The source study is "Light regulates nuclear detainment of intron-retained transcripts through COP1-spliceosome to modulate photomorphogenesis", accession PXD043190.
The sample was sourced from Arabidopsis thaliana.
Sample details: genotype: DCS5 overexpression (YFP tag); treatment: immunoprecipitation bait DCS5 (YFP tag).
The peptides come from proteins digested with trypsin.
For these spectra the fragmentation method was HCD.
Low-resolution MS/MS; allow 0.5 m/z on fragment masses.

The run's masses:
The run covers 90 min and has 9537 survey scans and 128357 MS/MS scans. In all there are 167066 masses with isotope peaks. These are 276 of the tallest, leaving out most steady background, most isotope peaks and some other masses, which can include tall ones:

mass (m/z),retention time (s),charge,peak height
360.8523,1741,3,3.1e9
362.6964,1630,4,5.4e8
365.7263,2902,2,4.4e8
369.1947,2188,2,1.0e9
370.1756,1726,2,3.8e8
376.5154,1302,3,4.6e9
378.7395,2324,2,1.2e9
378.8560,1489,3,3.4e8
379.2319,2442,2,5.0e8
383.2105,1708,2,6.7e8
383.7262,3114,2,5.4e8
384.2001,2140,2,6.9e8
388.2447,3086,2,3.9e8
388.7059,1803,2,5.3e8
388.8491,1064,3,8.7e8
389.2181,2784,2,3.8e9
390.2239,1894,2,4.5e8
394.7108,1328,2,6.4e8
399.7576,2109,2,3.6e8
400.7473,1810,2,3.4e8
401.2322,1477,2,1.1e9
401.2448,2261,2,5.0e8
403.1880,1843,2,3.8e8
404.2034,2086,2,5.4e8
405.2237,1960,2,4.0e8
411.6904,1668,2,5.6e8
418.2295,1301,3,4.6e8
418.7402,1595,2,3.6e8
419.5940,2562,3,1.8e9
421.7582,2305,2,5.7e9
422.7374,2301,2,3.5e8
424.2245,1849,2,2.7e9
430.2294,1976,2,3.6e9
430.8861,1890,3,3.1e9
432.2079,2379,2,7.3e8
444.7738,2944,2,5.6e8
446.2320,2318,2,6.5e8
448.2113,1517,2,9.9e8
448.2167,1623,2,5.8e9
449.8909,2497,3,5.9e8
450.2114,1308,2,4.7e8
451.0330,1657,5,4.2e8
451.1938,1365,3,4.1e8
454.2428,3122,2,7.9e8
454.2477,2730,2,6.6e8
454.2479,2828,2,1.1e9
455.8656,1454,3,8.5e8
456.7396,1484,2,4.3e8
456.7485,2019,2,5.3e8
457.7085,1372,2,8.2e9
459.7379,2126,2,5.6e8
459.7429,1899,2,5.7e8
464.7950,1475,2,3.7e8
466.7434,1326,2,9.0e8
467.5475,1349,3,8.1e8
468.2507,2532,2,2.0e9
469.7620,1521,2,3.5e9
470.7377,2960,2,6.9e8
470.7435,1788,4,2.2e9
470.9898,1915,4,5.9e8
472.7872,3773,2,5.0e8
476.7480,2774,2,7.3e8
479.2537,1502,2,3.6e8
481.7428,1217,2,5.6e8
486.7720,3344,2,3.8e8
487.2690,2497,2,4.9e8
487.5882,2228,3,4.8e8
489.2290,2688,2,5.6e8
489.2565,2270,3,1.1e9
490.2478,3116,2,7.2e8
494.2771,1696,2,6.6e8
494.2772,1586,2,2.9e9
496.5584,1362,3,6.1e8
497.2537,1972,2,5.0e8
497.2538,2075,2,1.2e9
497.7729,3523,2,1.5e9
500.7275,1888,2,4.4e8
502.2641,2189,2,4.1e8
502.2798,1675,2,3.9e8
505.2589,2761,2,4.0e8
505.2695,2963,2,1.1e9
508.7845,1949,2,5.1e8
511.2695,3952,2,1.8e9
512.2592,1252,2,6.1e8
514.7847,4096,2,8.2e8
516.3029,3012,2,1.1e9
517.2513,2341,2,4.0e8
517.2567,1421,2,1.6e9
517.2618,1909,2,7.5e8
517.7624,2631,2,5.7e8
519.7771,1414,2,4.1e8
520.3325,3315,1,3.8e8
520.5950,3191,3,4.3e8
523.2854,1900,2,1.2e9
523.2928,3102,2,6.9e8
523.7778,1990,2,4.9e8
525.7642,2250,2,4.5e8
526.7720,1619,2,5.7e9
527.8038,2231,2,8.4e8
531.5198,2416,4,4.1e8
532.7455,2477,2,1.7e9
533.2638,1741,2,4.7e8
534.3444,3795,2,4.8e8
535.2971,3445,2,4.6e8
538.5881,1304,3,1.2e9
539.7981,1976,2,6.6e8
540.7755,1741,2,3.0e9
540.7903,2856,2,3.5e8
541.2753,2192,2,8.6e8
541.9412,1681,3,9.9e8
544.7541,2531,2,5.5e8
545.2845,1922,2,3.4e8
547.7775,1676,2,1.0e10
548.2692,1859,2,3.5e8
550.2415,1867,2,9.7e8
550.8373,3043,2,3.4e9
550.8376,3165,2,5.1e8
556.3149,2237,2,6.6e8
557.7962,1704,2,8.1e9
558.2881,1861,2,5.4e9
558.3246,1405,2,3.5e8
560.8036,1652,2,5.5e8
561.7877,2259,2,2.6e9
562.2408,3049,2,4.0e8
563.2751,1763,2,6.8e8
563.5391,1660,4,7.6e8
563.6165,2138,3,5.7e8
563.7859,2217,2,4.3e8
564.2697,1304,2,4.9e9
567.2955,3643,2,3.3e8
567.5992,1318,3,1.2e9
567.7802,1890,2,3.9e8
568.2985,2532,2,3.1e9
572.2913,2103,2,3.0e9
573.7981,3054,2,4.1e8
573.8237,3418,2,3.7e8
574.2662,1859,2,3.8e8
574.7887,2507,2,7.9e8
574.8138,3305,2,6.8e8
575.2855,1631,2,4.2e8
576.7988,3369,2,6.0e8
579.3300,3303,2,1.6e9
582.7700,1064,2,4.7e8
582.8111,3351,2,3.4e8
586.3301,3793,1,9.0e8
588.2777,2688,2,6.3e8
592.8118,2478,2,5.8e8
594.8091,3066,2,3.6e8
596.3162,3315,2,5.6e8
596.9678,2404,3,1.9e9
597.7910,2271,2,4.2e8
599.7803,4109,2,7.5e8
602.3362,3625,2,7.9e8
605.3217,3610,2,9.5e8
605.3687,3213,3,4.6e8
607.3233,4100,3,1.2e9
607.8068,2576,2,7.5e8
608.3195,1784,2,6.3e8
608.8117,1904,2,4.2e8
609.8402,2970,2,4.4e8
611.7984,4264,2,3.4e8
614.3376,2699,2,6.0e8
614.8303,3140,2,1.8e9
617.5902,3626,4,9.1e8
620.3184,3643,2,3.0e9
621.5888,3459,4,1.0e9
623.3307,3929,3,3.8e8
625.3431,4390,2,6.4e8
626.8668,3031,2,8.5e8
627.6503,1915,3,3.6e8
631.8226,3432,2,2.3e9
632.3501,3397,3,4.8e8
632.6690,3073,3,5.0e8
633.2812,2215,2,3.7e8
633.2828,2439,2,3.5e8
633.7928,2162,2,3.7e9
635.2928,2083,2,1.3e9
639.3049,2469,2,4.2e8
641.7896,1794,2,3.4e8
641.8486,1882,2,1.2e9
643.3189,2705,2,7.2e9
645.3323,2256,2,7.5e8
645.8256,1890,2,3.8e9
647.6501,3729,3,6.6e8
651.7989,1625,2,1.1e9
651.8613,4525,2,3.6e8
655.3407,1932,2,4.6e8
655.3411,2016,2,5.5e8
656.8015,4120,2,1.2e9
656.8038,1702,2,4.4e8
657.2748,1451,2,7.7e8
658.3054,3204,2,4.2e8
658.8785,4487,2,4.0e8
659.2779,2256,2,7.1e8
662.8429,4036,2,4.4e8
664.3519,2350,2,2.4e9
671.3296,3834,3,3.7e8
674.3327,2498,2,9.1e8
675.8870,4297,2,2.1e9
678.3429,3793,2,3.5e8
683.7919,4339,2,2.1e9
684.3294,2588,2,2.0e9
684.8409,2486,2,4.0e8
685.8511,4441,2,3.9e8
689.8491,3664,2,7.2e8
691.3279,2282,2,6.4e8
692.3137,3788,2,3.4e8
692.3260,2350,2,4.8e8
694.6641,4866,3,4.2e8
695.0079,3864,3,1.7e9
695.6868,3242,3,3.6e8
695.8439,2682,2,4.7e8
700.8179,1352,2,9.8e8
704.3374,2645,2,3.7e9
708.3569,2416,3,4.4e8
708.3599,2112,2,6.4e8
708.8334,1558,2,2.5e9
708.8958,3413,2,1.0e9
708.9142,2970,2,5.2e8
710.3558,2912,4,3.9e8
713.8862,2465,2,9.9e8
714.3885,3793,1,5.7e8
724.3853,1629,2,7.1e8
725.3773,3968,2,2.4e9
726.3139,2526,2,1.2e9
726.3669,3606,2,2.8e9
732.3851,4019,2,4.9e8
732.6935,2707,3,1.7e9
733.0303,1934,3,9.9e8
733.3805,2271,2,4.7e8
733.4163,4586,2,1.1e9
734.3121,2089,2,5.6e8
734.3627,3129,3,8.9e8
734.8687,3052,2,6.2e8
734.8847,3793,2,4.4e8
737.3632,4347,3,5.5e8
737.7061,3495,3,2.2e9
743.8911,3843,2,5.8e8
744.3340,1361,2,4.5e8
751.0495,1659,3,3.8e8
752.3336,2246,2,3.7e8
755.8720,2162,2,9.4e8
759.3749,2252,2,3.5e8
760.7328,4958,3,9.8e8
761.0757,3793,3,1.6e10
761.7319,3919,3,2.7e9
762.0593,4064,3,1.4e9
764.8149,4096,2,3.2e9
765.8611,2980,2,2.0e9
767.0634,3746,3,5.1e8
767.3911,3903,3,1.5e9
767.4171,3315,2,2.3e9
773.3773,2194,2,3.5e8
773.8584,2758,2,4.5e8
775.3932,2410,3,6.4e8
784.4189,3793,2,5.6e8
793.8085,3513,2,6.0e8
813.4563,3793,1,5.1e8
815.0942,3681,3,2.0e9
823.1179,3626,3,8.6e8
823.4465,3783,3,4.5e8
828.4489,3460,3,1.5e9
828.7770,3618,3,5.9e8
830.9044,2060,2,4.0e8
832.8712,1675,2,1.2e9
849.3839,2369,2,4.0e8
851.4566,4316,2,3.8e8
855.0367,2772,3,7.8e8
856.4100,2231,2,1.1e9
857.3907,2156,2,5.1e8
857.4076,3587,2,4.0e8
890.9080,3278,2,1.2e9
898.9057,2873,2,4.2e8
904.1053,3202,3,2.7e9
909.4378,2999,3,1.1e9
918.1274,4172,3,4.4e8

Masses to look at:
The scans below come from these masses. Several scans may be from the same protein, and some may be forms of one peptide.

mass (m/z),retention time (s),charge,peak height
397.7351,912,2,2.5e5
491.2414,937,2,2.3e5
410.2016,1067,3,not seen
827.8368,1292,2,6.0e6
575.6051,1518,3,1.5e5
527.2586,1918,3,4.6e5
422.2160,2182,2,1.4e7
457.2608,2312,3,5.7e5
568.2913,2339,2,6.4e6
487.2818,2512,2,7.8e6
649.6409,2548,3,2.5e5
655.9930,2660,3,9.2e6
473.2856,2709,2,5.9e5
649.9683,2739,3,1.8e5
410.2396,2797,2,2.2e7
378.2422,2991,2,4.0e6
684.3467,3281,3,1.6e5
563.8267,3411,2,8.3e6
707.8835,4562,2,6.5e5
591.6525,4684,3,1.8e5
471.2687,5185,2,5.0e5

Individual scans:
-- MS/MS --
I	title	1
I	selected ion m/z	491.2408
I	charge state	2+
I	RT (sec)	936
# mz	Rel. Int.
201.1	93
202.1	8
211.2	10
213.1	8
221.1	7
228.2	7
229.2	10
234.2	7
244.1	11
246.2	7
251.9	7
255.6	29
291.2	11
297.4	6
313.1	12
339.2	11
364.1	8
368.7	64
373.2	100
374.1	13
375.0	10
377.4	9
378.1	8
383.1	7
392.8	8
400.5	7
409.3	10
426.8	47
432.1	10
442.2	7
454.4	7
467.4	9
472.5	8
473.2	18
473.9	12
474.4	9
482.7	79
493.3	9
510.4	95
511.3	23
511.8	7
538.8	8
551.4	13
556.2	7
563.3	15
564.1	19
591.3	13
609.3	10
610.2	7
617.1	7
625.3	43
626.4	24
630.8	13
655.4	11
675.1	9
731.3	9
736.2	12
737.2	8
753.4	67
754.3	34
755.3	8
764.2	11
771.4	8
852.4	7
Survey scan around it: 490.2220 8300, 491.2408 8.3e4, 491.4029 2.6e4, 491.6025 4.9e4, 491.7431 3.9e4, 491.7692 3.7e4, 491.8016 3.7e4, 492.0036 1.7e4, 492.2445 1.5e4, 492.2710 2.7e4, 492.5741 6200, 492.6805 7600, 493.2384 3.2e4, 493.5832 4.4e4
Peptide call: EVQDHPTR
Estimated confidence: 0.99
Fragment matches: 373.2 is y3; 510.4 is y4; 255.6 is y4++; 625.3 is y5; 753.4 is y6; 377.4 is y6++; 852.4 is y7; 426.8 is y7++; 229.2 is b2; 609.3 is b5; 493.3 is y4-NH3; 211.2 is b2-H2O; 339.2 is b3-H2O; 591.3 is b5-H2O; 201.1 is a2; 482.7 is prec-H2O++; 374.1 is y3 isotope; 511.3 is y4 isotope; 754.3 is y6 isotope

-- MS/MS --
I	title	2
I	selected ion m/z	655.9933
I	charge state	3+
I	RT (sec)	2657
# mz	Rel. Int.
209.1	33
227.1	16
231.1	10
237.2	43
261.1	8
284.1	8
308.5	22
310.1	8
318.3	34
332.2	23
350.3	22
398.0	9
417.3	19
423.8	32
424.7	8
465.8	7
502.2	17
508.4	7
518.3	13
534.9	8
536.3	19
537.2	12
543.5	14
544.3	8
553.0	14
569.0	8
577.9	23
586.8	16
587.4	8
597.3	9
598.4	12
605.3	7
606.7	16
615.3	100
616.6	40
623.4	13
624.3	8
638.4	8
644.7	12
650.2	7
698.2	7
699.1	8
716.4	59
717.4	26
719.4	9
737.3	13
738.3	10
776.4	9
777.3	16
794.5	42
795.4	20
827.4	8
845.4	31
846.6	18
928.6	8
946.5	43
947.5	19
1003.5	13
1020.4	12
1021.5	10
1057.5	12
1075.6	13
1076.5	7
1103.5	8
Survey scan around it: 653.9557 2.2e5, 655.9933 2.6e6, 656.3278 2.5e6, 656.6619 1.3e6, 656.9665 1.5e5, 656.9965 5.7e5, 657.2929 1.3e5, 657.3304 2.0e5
Peptide call: HVLWSNGPETETPTVGNK
Estimated confidence: 0.99
Fragment matches: 261.1 is y2; 318.3 is y3; 417.3 is y4; 518.3 is y5; 615.3 is y6; 716.4 is y7; 845.4 is y8; 946.5 is y9; 1075.6 is y10; 586.8 is y11++; 237.2 is b2; 350.3 is b3; 536.3 is b4; 623.4 is b5; 737.3 is b6; 794.5 is b7; 398.0 is b7++; 1020.4 is b9; 827.4 is y8-H2O; 1057.5 is y10-H2O; 577.9 is y11-H2O++; 332.2 is b3-H2O; 605.3 is b5-H2O; 719.4 is b6-H2O; 776.4 is b7-H2O; 777.3 is b7-NH3; 1103.5 is b10-H2O; 209.1 is a2; 508.4 is a4; 650.2 is prec-H2O+++; 717.4 is y7 isotope; 795.4 is b7 isotope; 846.6 is y8 isotope; 947.5 is y9 isotope; 1021.5 is b9 isotope; 1076.5 is y10 isotope

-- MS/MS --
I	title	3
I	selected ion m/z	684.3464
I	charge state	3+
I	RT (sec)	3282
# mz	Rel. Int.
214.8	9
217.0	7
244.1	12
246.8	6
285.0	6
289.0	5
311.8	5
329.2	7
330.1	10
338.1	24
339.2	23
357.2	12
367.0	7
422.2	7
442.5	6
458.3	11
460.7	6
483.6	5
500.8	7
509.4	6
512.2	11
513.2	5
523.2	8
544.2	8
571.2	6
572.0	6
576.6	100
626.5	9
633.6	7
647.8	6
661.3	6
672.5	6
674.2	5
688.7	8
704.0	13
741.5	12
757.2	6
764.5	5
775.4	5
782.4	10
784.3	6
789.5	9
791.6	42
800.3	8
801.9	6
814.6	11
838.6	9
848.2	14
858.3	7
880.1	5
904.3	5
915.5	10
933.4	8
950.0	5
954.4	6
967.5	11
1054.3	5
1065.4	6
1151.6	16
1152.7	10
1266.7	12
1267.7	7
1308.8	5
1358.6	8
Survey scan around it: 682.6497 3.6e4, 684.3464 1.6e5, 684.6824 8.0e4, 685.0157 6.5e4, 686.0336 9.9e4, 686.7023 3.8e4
Peptide call: SVGLITDVDPSSGEIKDYR
Estimated confidence: 0.99
Fragment matches: 338.1 is y2; 967.5 is y8; 1151.6 is y10; 576.6 is y10++; 1266.7 is y11; 791.6 is y14++; 244.1 is b3; 357.2 is b4; 571.2 is b6; 800.3 is b16++; 782.4 is y14-H2O++; 1152.7 is y10 isotope; 1267.7 is y11 isotope

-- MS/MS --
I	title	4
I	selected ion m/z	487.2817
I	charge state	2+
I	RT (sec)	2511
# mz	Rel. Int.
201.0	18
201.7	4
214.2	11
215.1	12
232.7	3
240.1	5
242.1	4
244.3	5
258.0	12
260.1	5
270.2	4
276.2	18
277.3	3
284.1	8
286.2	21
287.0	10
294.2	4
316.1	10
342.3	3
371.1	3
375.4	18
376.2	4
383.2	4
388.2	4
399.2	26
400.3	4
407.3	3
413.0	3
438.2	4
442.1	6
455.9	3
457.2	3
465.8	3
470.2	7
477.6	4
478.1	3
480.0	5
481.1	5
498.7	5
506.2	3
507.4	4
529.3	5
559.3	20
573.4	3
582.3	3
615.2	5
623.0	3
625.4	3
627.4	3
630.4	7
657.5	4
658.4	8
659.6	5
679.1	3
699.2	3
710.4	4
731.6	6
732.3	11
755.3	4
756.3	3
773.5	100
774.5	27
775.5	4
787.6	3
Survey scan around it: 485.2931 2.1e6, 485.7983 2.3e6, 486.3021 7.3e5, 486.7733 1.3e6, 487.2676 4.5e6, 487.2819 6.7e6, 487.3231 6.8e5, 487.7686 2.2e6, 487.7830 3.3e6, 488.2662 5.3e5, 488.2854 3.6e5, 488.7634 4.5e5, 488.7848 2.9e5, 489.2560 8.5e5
Peptide call: TVDVALVEK
Estimated confidence: 0.99
Fragment matches: 276.2 is y2; 375.4 is y3; 559.3 is y5; 658.4 is y6; 773.5 is y7; 201.0 is b2; 316.1 is b3; 258.0 is y2-H2O; 376.2 is y3 isotope; 774.5 is y7 isotope

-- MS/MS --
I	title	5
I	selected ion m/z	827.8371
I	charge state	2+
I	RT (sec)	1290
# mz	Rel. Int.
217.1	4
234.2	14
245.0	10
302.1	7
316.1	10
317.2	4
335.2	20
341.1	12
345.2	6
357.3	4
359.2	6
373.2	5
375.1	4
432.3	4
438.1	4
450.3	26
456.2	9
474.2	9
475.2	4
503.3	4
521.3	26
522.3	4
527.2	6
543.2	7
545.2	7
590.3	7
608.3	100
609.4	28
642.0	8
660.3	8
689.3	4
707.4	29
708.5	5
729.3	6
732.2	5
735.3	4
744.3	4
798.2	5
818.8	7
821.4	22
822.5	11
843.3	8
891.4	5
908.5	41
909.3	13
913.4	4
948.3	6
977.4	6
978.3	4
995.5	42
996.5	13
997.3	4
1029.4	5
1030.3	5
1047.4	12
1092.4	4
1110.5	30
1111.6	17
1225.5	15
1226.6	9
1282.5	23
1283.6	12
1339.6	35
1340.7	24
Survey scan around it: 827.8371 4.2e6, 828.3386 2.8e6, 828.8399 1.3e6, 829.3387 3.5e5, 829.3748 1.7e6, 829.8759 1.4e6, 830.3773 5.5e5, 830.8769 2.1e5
Peptide call: ADEGGDDSSNVSADTSK
Estimated confidence: 0.99
Fragment matches: 234.2 is y2; 335.2 is y3; 450.3 is y4; 521.3 is y5; 608.3 is y6; 707.4 is y7; 821.4 is y8; 908.5 is y9; 995.5 is y10; 1110.5 is y11; 1225.5 is y12; 1282.5 is y13; 642.0 is y13++; 1339.6 is y14; 316.1 is b3; 373.2 is b4; 545.2 is b6; 660.3 is b7; 948.3 is b10; 1047.4 is b11; 217.1 is y2-NH3; 432.3 is y4-H2O; 503.3 is y5-H2O; 590.3 is y6-H2O; 689.3 is y7-H2O; 891.4 is y9-NH3; 977.4 is y10-H2O; 527.2 is b6-H2O; 729.3 is b8-H2O; 1029.4 is b11-H2O; 345.2 is a4; 818.8 is prec-H2O++; 522.3 is y5 isotope; 609.4 is y6 isotope; 708.5 is y7 isotope; 822.5 is y8 isotope; 909.3 is y9 isotope; 978.3 is y10-H2O isotope; 996.5 is y10 isotope; 1111.6 is y11 isotope; 1226.6 is y12 isotope; 1283.6 is y13 isotope; 1340.7 is y14 isotope

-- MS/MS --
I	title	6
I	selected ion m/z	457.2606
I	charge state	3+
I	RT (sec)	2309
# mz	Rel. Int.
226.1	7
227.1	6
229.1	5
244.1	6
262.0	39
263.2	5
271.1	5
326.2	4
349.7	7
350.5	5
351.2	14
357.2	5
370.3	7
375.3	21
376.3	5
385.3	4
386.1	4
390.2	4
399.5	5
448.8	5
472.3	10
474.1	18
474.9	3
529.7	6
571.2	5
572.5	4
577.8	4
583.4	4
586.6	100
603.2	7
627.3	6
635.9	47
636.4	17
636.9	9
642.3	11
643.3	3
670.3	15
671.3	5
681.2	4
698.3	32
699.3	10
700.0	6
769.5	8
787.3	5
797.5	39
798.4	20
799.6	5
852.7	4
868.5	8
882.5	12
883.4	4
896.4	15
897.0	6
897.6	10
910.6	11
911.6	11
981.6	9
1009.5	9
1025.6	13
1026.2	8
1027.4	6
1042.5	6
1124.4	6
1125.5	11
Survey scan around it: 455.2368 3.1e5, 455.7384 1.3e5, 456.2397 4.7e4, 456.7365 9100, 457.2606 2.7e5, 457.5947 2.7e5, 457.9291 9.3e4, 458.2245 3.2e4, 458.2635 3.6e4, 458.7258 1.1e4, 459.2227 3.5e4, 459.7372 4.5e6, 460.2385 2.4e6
Peptide call: VVIRDSPEVLDK
Estimated confidence: 0.99
Fragment matches: 262.0 is y2; 474.1 is y4; 351.2 is y6++; 787.3 is y7; 529.7 is y9++; 586.6 is y10++; 635.9 is y11++; 583.4 is b5; 670.3 is b6; 896.4 is b8; 448.8 is b8++; 244.1 is y2-H2O; 357.2 is y3-H2O; 375.3 is y3 or b7-H2O++; 474.9 is y4 isotope; 671.3 is b6 isotope

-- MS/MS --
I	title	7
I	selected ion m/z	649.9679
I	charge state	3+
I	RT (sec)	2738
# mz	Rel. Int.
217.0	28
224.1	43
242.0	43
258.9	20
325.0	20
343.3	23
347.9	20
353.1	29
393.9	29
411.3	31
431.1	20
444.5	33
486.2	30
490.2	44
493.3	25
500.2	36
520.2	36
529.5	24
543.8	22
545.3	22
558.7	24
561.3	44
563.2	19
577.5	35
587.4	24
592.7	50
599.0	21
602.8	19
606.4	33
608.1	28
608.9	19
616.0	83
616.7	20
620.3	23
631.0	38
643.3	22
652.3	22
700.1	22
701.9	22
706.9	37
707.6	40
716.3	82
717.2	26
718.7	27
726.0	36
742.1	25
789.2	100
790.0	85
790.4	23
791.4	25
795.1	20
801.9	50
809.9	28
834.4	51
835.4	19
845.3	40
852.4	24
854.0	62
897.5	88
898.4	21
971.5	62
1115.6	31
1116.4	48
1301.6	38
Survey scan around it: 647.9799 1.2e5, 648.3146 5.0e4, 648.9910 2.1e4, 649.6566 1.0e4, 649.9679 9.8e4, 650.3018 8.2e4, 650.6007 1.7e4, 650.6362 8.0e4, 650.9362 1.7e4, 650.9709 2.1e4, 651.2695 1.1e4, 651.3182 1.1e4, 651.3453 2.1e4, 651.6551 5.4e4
Peptide call: GPSEFEAN[Deamidated]GSHGTDTLSLK
Estimated confidence: 0.90
Fragment matches: 561.3 is y5; 834.4 is y8; 971.5 is y9; 486.2 is y9++; 1115.6 is y11; 558.7 is y11++; 616.0 is y12++; 1301.6 is y13; 716.3 is y14++; 789.2 is y15++; 854.0 is y16++; 897.5 is y17++; 631.0 is y18+++; 242.0 is b3; 845.3 is b17++; 224.1 is b3-H2O; 353.1 is b4-H2O; 500.2 is b5-H2O; 835.4 is y8 isotope

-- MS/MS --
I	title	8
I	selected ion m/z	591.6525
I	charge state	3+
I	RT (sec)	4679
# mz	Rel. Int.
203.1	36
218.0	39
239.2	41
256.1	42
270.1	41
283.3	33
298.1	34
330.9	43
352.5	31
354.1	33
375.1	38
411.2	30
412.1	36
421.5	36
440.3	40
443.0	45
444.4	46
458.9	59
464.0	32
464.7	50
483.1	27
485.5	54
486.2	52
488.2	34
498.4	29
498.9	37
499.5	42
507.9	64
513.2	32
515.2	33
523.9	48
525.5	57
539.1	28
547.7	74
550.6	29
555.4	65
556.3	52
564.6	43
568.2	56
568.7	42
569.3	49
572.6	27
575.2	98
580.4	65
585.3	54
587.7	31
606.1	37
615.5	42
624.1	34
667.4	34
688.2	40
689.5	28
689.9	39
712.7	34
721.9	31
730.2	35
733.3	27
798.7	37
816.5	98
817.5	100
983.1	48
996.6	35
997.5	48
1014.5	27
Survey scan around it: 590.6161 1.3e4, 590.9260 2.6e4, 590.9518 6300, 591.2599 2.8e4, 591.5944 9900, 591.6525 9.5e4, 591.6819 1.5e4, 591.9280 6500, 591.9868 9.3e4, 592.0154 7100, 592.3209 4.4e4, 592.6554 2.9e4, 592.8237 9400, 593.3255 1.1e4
Peptide call: IPSAVGYQPTLASDLGAL
Estimated confidence: 0.80
Fragment matches: 203.1 is y2; 488.2 is y5; 575.2 is y6; 298.1 is b3; 525.5 is b6; 816.5 is b8; 1014.5 is b10; 507.9 is b10++; 564.6 is b11++

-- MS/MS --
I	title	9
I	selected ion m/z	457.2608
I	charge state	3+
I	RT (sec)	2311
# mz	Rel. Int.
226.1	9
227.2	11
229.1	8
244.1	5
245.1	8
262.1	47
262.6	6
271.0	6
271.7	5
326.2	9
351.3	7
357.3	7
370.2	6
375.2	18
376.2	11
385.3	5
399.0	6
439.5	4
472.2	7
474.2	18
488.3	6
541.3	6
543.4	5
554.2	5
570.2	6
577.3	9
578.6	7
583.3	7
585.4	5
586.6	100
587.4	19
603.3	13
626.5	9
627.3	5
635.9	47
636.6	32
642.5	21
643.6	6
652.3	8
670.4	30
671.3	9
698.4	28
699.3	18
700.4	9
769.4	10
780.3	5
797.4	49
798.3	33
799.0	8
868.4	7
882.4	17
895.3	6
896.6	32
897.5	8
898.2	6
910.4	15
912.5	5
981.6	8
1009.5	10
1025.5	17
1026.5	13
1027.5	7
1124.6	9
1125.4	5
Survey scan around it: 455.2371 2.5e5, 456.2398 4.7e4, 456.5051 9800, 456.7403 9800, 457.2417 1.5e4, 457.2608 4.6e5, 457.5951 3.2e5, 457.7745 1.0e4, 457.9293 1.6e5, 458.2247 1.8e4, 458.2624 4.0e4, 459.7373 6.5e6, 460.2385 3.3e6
Same precursor as scan 6 and at about the same time. The peaks in common include that scan's b5, b6, b8, y2, y4, y10++ and y11++.
Peptide call: VVIRDSPEVLDK
Estimated confidence: 0.99
Fragment matches: 262.1 is y2; 375.2 is y3; 474.2 is y4; 603.3 is y5; 586.6 is y10++; 635.9 is y11++; 583.3 is b5; 670.4 is b6; 896.6 is b8; 244.1 is y2-H2O; 245.1 is y2-NH3; 357.3 is y3-H2O; 769.4 is y7-H2O; 577.3 is y10-H2O++; 671.3 is b6 isotope; 897.5 is b8 isotope

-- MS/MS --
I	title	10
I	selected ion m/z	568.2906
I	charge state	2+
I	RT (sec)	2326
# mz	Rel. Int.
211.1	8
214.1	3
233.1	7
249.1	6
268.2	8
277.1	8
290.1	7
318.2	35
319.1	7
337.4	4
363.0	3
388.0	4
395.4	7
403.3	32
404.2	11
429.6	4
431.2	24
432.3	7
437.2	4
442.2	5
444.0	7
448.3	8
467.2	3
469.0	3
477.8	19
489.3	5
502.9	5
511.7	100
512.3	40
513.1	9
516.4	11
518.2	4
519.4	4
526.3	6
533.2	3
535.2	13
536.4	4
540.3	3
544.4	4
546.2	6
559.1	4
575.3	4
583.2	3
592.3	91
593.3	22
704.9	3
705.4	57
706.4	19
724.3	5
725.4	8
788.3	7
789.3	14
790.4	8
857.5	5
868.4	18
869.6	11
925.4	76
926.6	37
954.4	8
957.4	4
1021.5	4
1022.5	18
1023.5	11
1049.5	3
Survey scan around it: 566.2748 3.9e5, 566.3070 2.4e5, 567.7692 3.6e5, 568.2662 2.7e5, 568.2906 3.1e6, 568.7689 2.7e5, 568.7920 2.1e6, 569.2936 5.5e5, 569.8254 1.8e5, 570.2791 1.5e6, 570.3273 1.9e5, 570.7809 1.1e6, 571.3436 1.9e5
Peptide call: LPGYIGSGTDR
Estimated confidence: 0.99
Fragment matches: 290.1 is y2; 448.3 is y4; 535.2 is y5; 592.3 is y6; 705.4 is y7; 868.4 is y8; 925.4 is y9; 1022.5 is y10; 511.7 is y10++; 211.1 is b2; 268.2 is b3; 431.2 is b4; 544.4 is b5; 518.2 is y5-NH3; 575.3 is y6-NH3; 526.3 is b5-H2O; 583.2 is b6-H2O; 403.3 is a4; 432.3 is b4 isotope; 536.4 is y5 isotope; 593.3 is y6 isotope; 706.4 is y7 isotope; 869.6 is y8 isotope; 926.6 is y9 isotope; 1023.5 is y10 isotope

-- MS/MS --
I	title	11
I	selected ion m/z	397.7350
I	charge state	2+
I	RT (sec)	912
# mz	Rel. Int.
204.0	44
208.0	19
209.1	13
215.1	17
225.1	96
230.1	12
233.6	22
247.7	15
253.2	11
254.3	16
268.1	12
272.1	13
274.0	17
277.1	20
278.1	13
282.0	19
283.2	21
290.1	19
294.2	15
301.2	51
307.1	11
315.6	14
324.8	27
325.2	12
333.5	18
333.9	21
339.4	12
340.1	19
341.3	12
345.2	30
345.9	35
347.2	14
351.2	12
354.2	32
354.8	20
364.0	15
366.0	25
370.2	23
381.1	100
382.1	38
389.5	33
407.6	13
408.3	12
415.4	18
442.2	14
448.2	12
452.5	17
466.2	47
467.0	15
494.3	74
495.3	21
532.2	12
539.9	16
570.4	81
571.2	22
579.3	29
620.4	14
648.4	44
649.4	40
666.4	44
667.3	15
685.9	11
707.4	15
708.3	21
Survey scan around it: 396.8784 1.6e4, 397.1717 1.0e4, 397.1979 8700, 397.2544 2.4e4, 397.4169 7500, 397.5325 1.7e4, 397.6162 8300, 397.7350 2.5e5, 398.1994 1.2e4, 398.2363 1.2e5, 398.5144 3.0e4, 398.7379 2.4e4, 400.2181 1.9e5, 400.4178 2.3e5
Peptide call: SHRLPGK
Estimated confidence: 0.98
Fragment matches: 204.0 is y2; 301.2 is y3; 570.4 is y5; 707.4 is y6; 354.2 is y6++; 225.1 is b2; 381.1 is b3; 494.3 is b4; 648.4 is b6; 283.2 is y3-H2O; 495.3 is b4 isotope

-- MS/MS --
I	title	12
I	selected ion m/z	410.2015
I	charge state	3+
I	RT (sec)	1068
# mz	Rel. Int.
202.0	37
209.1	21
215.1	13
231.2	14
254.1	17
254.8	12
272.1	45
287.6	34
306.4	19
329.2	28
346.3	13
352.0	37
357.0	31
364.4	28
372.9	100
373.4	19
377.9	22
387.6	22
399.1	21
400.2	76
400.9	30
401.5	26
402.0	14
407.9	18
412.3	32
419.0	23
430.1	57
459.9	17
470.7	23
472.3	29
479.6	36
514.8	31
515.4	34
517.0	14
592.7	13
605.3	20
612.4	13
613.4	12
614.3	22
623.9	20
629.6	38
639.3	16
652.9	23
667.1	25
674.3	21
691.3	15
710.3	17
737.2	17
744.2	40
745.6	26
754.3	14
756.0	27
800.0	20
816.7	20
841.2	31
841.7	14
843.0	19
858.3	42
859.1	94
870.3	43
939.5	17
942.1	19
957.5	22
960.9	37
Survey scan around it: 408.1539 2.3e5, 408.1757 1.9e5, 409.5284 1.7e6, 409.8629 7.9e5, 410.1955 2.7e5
Peptide call: SSPVNDNDKPR
Estimated confidence: 0.99
Fragment matches: 400.2 is y3; 515.4 is y4; 744.2 is y6; 372.9 is y6++; 858.3 is y7; 430.1 is y7++; 254.1 is y2-H2O or b3-H2O; 272.1 is y2 or b3; 479.6 is y8++ or b9++; 957.5 is y8 or b9

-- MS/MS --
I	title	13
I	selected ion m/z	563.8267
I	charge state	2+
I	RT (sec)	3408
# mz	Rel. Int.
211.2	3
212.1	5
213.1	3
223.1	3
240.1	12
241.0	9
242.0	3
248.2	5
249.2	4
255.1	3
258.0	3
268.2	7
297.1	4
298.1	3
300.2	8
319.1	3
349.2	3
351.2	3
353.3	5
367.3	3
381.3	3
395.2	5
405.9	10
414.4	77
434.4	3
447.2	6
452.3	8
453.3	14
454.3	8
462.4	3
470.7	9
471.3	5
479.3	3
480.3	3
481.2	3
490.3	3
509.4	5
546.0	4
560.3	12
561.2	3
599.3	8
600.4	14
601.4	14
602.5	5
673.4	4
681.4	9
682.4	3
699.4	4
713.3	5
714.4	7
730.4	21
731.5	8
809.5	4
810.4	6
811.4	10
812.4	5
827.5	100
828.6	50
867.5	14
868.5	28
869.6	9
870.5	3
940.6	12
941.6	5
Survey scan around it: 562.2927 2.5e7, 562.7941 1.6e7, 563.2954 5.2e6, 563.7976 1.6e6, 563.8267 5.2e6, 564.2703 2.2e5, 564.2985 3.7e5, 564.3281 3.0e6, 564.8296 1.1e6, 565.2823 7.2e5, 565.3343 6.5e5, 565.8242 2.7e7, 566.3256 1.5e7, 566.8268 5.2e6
Peptide call: SVLPGILQGDK
Estimated confidence: 0.99
Fragment matches: 319.1 is y3; 447.2 is y4; 560.3 is y5; 673.4 is y6; 730.4 is y7; 827.5 is y8; 414.4 is y8++; 940.6 is y9; 470.7 is y9++; 300.2 is b3; 454.3 is b5; 809.5 is y8-H2O; 810.4 is y8-NH3; 561.2 is y5 isotope; 731.5 is y7 isotope; 828.6 is y8 isotope; 941.6 is y9 isotope

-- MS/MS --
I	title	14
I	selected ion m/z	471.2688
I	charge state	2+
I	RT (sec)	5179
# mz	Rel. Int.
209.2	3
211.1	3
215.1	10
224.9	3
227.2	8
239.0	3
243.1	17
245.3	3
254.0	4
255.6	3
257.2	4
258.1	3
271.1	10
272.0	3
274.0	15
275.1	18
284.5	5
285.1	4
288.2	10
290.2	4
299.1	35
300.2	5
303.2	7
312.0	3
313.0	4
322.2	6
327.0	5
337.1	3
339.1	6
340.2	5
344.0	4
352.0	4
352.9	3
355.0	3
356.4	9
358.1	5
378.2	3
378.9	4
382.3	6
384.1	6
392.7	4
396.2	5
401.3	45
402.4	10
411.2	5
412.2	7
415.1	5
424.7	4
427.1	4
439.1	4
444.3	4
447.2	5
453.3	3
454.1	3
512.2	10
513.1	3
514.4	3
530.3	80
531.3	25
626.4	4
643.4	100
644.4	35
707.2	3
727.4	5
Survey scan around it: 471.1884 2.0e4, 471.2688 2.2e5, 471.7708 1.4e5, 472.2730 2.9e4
Peptide call: KVALEIDGP
Estimated confidence: 0.75
Fragment matches: 288.2 is y3; 401.3 is y4; 530.3 is y5; 643.4 is y6; 299.1 is b3; 512.2 is y5-H2O; 402.4 is y4 isotope; 513.1 is y5-H2O isotope; 531.3 is y5 isotope; 644.4 is y6 isotope

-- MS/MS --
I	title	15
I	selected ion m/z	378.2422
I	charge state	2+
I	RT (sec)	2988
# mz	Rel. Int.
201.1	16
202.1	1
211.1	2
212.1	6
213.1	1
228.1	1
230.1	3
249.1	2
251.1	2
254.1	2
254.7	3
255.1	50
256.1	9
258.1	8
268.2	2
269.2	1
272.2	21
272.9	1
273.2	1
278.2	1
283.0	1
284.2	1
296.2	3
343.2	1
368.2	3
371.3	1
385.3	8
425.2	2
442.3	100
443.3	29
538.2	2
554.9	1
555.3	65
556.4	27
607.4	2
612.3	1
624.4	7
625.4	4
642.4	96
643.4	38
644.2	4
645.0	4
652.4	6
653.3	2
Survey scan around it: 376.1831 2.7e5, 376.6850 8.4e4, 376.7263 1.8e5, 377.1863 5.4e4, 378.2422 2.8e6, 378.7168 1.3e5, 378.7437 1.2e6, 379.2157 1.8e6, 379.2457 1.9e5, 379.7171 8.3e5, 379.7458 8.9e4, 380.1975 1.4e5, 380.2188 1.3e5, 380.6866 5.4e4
Peptide call: LSIGLPR
Estimated confidence: 0.99
Fragment matches: 272.2 is y2; 385.3 is y3; 442.3 is y4; 555.3 is y5; 642.4 is y6; 201.1 is b2; 255.1 is y2-NH3; 368.2 is y3-NH3; 425.2 is y4-NH3; 624.4 is y6-H2O; 296.2 is b3-H2O; 443.3 is y4 isotope; 556.4 is y5 isotope; 643.4 is y6 isotope

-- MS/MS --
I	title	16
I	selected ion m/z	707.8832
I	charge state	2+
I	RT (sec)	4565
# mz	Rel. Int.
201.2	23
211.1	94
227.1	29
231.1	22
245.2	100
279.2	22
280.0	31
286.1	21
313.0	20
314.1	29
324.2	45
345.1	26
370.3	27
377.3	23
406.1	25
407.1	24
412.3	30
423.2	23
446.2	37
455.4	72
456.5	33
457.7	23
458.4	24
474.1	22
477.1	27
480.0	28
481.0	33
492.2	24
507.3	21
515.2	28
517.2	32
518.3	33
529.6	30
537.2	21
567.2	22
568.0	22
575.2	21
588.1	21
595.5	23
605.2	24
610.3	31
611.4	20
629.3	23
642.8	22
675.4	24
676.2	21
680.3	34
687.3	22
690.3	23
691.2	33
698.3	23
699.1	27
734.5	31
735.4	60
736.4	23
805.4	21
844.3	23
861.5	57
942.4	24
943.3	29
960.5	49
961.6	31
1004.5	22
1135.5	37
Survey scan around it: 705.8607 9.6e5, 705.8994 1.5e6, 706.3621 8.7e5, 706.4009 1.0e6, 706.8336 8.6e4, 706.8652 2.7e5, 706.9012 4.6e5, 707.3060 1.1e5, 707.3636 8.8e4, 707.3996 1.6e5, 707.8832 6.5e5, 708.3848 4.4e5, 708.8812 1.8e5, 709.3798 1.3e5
Peptide call: M[Oxidation]ALNAASEGVPIIL
Estimated confidence: 0.99
Fragment matches: 245.2 is y2; 455.4 is y4; 446.2 is b4; 517.2 is b5; 675.4 is b7; 861.5 is b9; 960.5 is b10; 201.2 is b2-H2O; 844.3 is b9-NH3; 942.4 is b10-H2O; 699.1 is prec-H2O++; 961.6 is b10 isotope

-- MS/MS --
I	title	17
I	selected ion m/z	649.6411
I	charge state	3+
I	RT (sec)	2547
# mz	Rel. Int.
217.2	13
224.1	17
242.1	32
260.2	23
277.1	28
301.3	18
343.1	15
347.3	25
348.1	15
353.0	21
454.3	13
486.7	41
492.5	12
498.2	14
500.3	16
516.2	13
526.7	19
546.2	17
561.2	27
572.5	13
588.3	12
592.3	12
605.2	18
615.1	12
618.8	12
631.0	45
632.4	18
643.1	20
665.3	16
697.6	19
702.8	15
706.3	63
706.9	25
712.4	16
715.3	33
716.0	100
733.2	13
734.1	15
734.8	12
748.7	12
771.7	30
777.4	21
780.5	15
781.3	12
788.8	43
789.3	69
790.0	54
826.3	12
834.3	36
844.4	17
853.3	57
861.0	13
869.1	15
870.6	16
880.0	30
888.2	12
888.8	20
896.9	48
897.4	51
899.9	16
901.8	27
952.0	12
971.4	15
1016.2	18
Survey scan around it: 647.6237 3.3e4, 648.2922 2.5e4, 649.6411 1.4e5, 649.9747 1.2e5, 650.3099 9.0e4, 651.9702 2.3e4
Against scan 7, the neutral mass is about 0.98 Da lighter. Shared peaks include that scan's b3, y5, y8, y9, y15++ and y18+++.
Peptide call: GPSEFEANGSHGTDTLSLK
Estimated confidence: 0.99
Fragment matches: 260.2 is y2; 347.3 is y3; 561.2 is y5; 777.4 is y7; 834.3 is y8; 971.4 is y9; 486.7 is y9++; 715.3 is y14++; 789.3 is y15++; 853.3 is y16++; 896.9 is y17++; 631.0 is y18+++; 242.1 is b3; 224.1 is b3-H2O; 500.3 is b5-H2O; 844.4 is b17++ or y16-H2O++

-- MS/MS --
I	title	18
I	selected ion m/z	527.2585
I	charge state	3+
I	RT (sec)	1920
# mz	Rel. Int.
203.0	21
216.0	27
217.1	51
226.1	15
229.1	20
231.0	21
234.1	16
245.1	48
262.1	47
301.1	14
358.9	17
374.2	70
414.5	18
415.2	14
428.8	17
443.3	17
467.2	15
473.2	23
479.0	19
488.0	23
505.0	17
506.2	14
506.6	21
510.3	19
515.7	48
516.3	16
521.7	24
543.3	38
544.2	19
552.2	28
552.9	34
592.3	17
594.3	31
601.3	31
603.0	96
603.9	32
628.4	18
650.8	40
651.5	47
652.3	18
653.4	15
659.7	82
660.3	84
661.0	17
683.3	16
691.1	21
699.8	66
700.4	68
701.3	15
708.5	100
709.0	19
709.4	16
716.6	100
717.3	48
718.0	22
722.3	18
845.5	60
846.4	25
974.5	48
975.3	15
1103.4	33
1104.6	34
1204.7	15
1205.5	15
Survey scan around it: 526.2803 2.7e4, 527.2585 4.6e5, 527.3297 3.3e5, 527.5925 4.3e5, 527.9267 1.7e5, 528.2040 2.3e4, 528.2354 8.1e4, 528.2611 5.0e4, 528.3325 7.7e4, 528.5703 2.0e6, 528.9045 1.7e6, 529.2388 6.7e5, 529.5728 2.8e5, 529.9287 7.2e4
Peptide call: FNNTEEEDKVGGLK
Estimated confidence: 0.99
Fragment matches: 374.2 is y4; 473.2 is y5; 601.3 is y6; 358.9 is y7++; 845.5 is y8; 974.5 is y9; 488.0 is y9++; 1103.4 is y10; 552.2 is y10++; 1204.7 is y11; 603.0 is y11++; 660.3 is y12++; 262.1 is b2; 245.1 is b2-NH3; 234.1 is a2; 717.3 is b13++ or y13++; 846.4 is y8 isotope

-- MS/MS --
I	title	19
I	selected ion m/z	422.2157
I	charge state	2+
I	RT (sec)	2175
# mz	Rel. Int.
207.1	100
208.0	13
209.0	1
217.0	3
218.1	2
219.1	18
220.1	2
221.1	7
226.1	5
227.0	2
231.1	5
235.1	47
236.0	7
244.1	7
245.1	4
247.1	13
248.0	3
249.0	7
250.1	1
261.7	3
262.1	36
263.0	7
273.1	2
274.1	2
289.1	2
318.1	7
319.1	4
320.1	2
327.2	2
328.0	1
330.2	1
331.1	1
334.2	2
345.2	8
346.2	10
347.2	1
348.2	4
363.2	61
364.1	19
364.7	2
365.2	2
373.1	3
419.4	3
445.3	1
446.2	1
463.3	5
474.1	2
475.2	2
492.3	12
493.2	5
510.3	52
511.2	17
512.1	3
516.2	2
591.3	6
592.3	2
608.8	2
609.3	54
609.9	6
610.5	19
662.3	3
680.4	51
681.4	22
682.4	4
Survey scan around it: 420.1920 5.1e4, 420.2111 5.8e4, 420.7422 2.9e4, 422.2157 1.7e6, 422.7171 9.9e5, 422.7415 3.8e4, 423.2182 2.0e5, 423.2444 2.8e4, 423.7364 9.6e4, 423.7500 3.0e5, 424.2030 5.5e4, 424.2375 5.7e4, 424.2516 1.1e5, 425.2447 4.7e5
Peptide call: YAVFTDK
Estimated confidence: 0.99
Fragment matches: 262.1 is y2; 363.2 is y3; 510.3 is y4; 609.3 is y5; 680.4 is y6; 235.1 is b2; 334.2 is b3; 244.1 is y2-H2O; 345.2 is y3-H2O; 346.2 is y3-NH3; 492.3 is y4-H2O; 591.3 is y5-H2O; 662.3 is y6-H2O; 463.3 is b4-H2O; 207.1 is a2; 364.1 is y3 isotope; 511.2 is y4 isotope; 681.4 is y6 isotope

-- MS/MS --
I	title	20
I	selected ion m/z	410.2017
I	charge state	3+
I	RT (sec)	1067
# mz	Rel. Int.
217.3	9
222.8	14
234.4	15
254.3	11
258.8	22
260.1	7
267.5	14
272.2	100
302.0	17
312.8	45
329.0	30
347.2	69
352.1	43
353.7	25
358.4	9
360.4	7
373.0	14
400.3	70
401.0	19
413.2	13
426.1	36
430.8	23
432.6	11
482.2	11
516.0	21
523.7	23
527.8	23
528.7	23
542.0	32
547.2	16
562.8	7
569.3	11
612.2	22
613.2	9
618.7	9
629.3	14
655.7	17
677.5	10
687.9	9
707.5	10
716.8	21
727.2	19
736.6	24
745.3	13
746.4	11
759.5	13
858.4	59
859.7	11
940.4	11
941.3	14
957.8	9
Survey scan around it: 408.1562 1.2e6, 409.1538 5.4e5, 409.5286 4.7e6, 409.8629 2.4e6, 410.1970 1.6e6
The same precursor as scan 12 and at about the same time. The peaks in common include scan 12's y3, y6++ and y7.
Peptide call: SSPVNDNDKPR
Estimated confidence: 0.99
Fragment matches: 272.2 is y2; 400.3 is y3; 629.3 is y5; 373.0 is y6++; 858.4 is y7; 527.8 is y9++ or b10++

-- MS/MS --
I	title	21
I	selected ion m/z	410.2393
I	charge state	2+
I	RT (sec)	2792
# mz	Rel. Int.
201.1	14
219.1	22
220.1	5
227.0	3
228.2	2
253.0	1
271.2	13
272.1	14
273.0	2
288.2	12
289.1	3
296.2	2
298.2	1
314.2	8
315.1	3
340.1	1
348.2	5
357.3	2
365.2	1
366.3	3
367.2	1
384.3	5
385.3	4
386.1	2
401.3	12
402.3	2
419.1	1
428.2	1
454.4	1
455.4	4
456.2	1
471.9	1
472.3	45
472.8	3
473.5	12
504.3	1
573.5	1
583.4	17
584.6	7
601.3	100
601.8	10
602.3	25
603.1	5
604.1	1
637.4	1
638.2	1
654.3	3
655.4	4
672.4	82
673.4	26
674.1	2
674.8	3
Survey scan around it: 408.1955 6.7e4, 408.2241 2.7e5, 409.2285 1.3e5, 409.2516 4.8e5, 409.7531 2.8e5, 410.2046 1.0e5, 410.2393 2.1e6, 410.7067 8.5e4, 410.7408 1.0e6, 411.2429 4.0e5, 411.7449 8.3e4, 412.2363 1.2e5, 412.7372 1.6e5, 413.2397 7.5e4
Peptide call: FAEALLR
Estimated confidence: 0.99
Fragment matches: 288.2 is y2; 472.3 is y4; 601.3 is y5; 672.4 is y6; 219.1 is b2; 348.2 is b3; 271.2 is y2-NH3; 384.3 is y3-NH3; 455.4 is y4-NH3; 583.4 is y5-H2O; 654.3 is y6-H2O; 655.4 is y6-NH3; 201.1 is b2-H2O; 584.6 is y5-H2O isotope; 673.4 is y6 isotope

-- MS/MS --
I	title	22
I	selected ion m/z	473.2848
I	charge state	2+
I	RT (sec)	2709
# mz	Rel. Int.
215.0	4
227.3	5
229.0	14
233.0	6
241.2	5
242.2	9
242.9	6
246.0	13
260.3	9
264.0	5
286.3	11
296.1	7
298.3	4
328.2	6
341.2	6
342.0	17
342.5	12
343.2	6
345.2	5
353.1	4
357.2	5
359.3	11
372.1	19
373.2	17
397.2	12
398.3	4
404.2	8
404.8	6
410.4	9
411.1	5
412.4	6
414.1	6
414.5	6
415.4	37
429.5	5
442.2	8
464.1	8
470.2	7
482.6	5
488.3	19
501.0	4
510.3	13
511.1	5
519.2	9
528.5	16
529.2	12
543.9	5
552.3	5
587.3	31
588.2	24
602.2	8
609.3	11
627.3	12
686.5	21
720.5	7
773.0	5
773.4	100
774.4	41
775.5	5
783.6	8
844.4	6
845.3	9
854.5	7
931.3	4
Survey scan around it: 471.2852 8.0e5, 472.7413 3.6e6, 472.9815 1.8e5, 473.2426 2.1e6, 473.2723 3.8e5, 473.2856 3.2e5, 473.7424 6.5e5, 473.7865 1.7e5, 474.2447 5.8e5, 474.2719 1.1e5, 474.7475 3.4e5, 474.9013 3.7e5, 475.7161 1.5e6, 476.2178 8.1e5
Peptide call: TASVVELVK
Estimated confidence: 0.99
Fragment matches: 246.0 is y2; 488.3 is y4; 686.5 is y6; 773.4 is y7; 844.4 is y8; 260.3 is b3; 242.2 is b3-H2O; 359.3 is y3 or b4; 587.3 is y5 or b6; 464.1 is prec-H2O++; 774.4 is y7 isotope

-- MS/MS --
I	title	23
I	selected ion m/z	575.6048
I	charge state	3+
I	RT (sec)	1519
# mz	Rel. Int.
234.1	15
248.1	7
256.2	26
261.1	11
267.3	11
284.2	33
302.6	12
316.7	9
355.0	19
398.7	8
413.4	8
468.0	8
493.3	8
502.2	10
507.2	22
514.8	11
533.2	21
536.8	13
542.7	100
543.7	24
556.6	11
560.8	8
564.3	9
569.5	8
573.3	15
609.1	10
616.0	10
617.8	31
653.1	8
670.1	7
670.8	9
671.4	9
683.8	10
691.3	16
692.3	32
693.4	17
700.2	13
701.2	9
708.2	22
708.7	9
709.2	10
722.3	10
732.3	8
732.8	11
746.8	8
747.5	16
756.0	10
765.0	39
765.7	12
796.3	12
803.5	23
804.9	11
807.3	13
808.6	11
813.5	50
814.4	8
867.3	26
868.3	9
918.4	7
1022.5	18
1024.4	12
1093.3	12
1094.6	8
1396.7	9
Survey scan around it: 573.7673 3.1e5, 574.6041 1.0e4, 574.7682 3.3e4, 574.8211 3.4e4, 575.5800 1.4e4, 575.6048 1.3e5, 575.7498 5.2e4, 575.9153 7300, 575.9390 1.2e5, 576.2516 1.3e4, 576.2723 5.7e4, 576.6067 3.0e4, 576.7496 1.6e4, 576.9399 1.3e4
Peptide call: VPLGQHASQDGQDMNK
Estimated confidence: 0.99
Fragment matches: 261.1 is y2; 507.2 is y4; 692.3 is y6; 807.3 is y7; 468.0 is y8++; 1022.5 is y9; 1093.3 is y10; 616.0 is y11++; 708.2 is y13++; 765.0 is y14++; 813.5 is y15++; 542.7 is y15+++; 248.1 is b5++; 316.7 is b6++; 732.8 is b14++; 756.0 is y14-H2O++; 536.8 is b11-H2O++ or y15-H2O+++; 693.4 is y6 isotope

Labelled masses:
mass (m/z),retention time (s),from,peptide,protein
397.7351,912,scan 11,SHRLPGK,rpl23-A
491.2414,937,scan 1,EVQDHPTR,At5g08670 (or a close relative)
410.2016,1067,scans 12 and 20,SSPVNDNDKPR,PNP2
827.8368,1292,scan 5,ADEGGDDSSNVSADTSK,Clustered mitochondria protein homolog (A0A7G2EQQ3)
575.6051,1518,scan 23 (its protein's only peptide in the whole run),VPLGQHASQDGQDMNK,CALS10 (rests on one peptide)
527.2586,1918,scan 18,FNNTEEEDKVGGLK,UBP5
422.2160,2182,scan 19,YAVFTDK,rpl23-A
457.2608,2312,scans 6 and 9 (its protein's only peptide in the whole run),VVIRDSPEVLDK,QUA3 (rests on one peptide)
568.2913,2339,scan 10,LPGYIGSGTDR,RNA helicase (A0A178US90)
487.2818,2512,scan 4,TVDVALVEK,RAP
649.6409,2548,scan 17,GPSEFEANGSHGTDTLSLK,hypothetical protein (A0A7G2FHF4)
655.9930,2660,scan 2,HVLWSNGPETETPTVGNK,CYP74A
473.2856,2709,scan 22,TASVVELVK,DJ1D
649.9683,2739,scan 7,GPSEFEAN[Deamidated]GSHGTDTLSLK,hypothetical protein (A0A7G2FHF4)
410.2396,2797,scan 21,FAEALLR,Ribosomal RNA small subunit methyltransferase G (A0A178W200)
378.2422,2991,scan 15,LSIGLPR,CYP74A
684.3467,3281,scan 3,SVGLITDVDPSSGEIKDYR,PNP2
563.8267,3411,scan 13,SVLPGILQGDK,Clustered mitochondria protein homolog (A0A7G2EQQ3)
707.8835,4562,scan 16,M[Oxidation]ALNAASEGVPIIL,RNA helicase (A0A178US90)
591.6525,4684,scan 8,IPSAVGYQPTLASDLGAL (uncertain),"At5g08670 (or a close relative), if the peptide is right"
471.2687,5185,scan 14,KVALEIDGP (uncertain),"RAP, if the peptide is right"

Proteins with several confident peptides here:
- Scans 2 and 15: 2 peptides of Allene oxide synthase, chloroplastic (CYP74A, Q96242). These scans cover residues 255-261 and 452-469 of its 518 residues.
- Scans 3, 12 and 20: 2 peptides of Polyribonucleotide nucleotidyltransferase 2, mitochondrial (PNP2, Q9S7G6). These scans cover residues 514-532 and 817-827 of its 991 residues.
- Scans 5 and 13: 2 peptides of Clustered mitochondria protein homolog (AT9943_LOCUS13402, A0A7G2EQQ3). These scans cover residues 605-615 and 728-744 of its 1634 residues.
- Scans 10 and 16: 2 peptides of RNA helicase (AXX17_At4g38160, A0A178US90). These scans cover residues 713-726 and 756-766 of its 895 residues.
- Scans 11 and 19: 2 peptides of Large ribosomal subunit protein uL23cz/uL23cy (rpl23-A, P61845). These scans cover residues 6-12 and 52-58 of its 93 residues.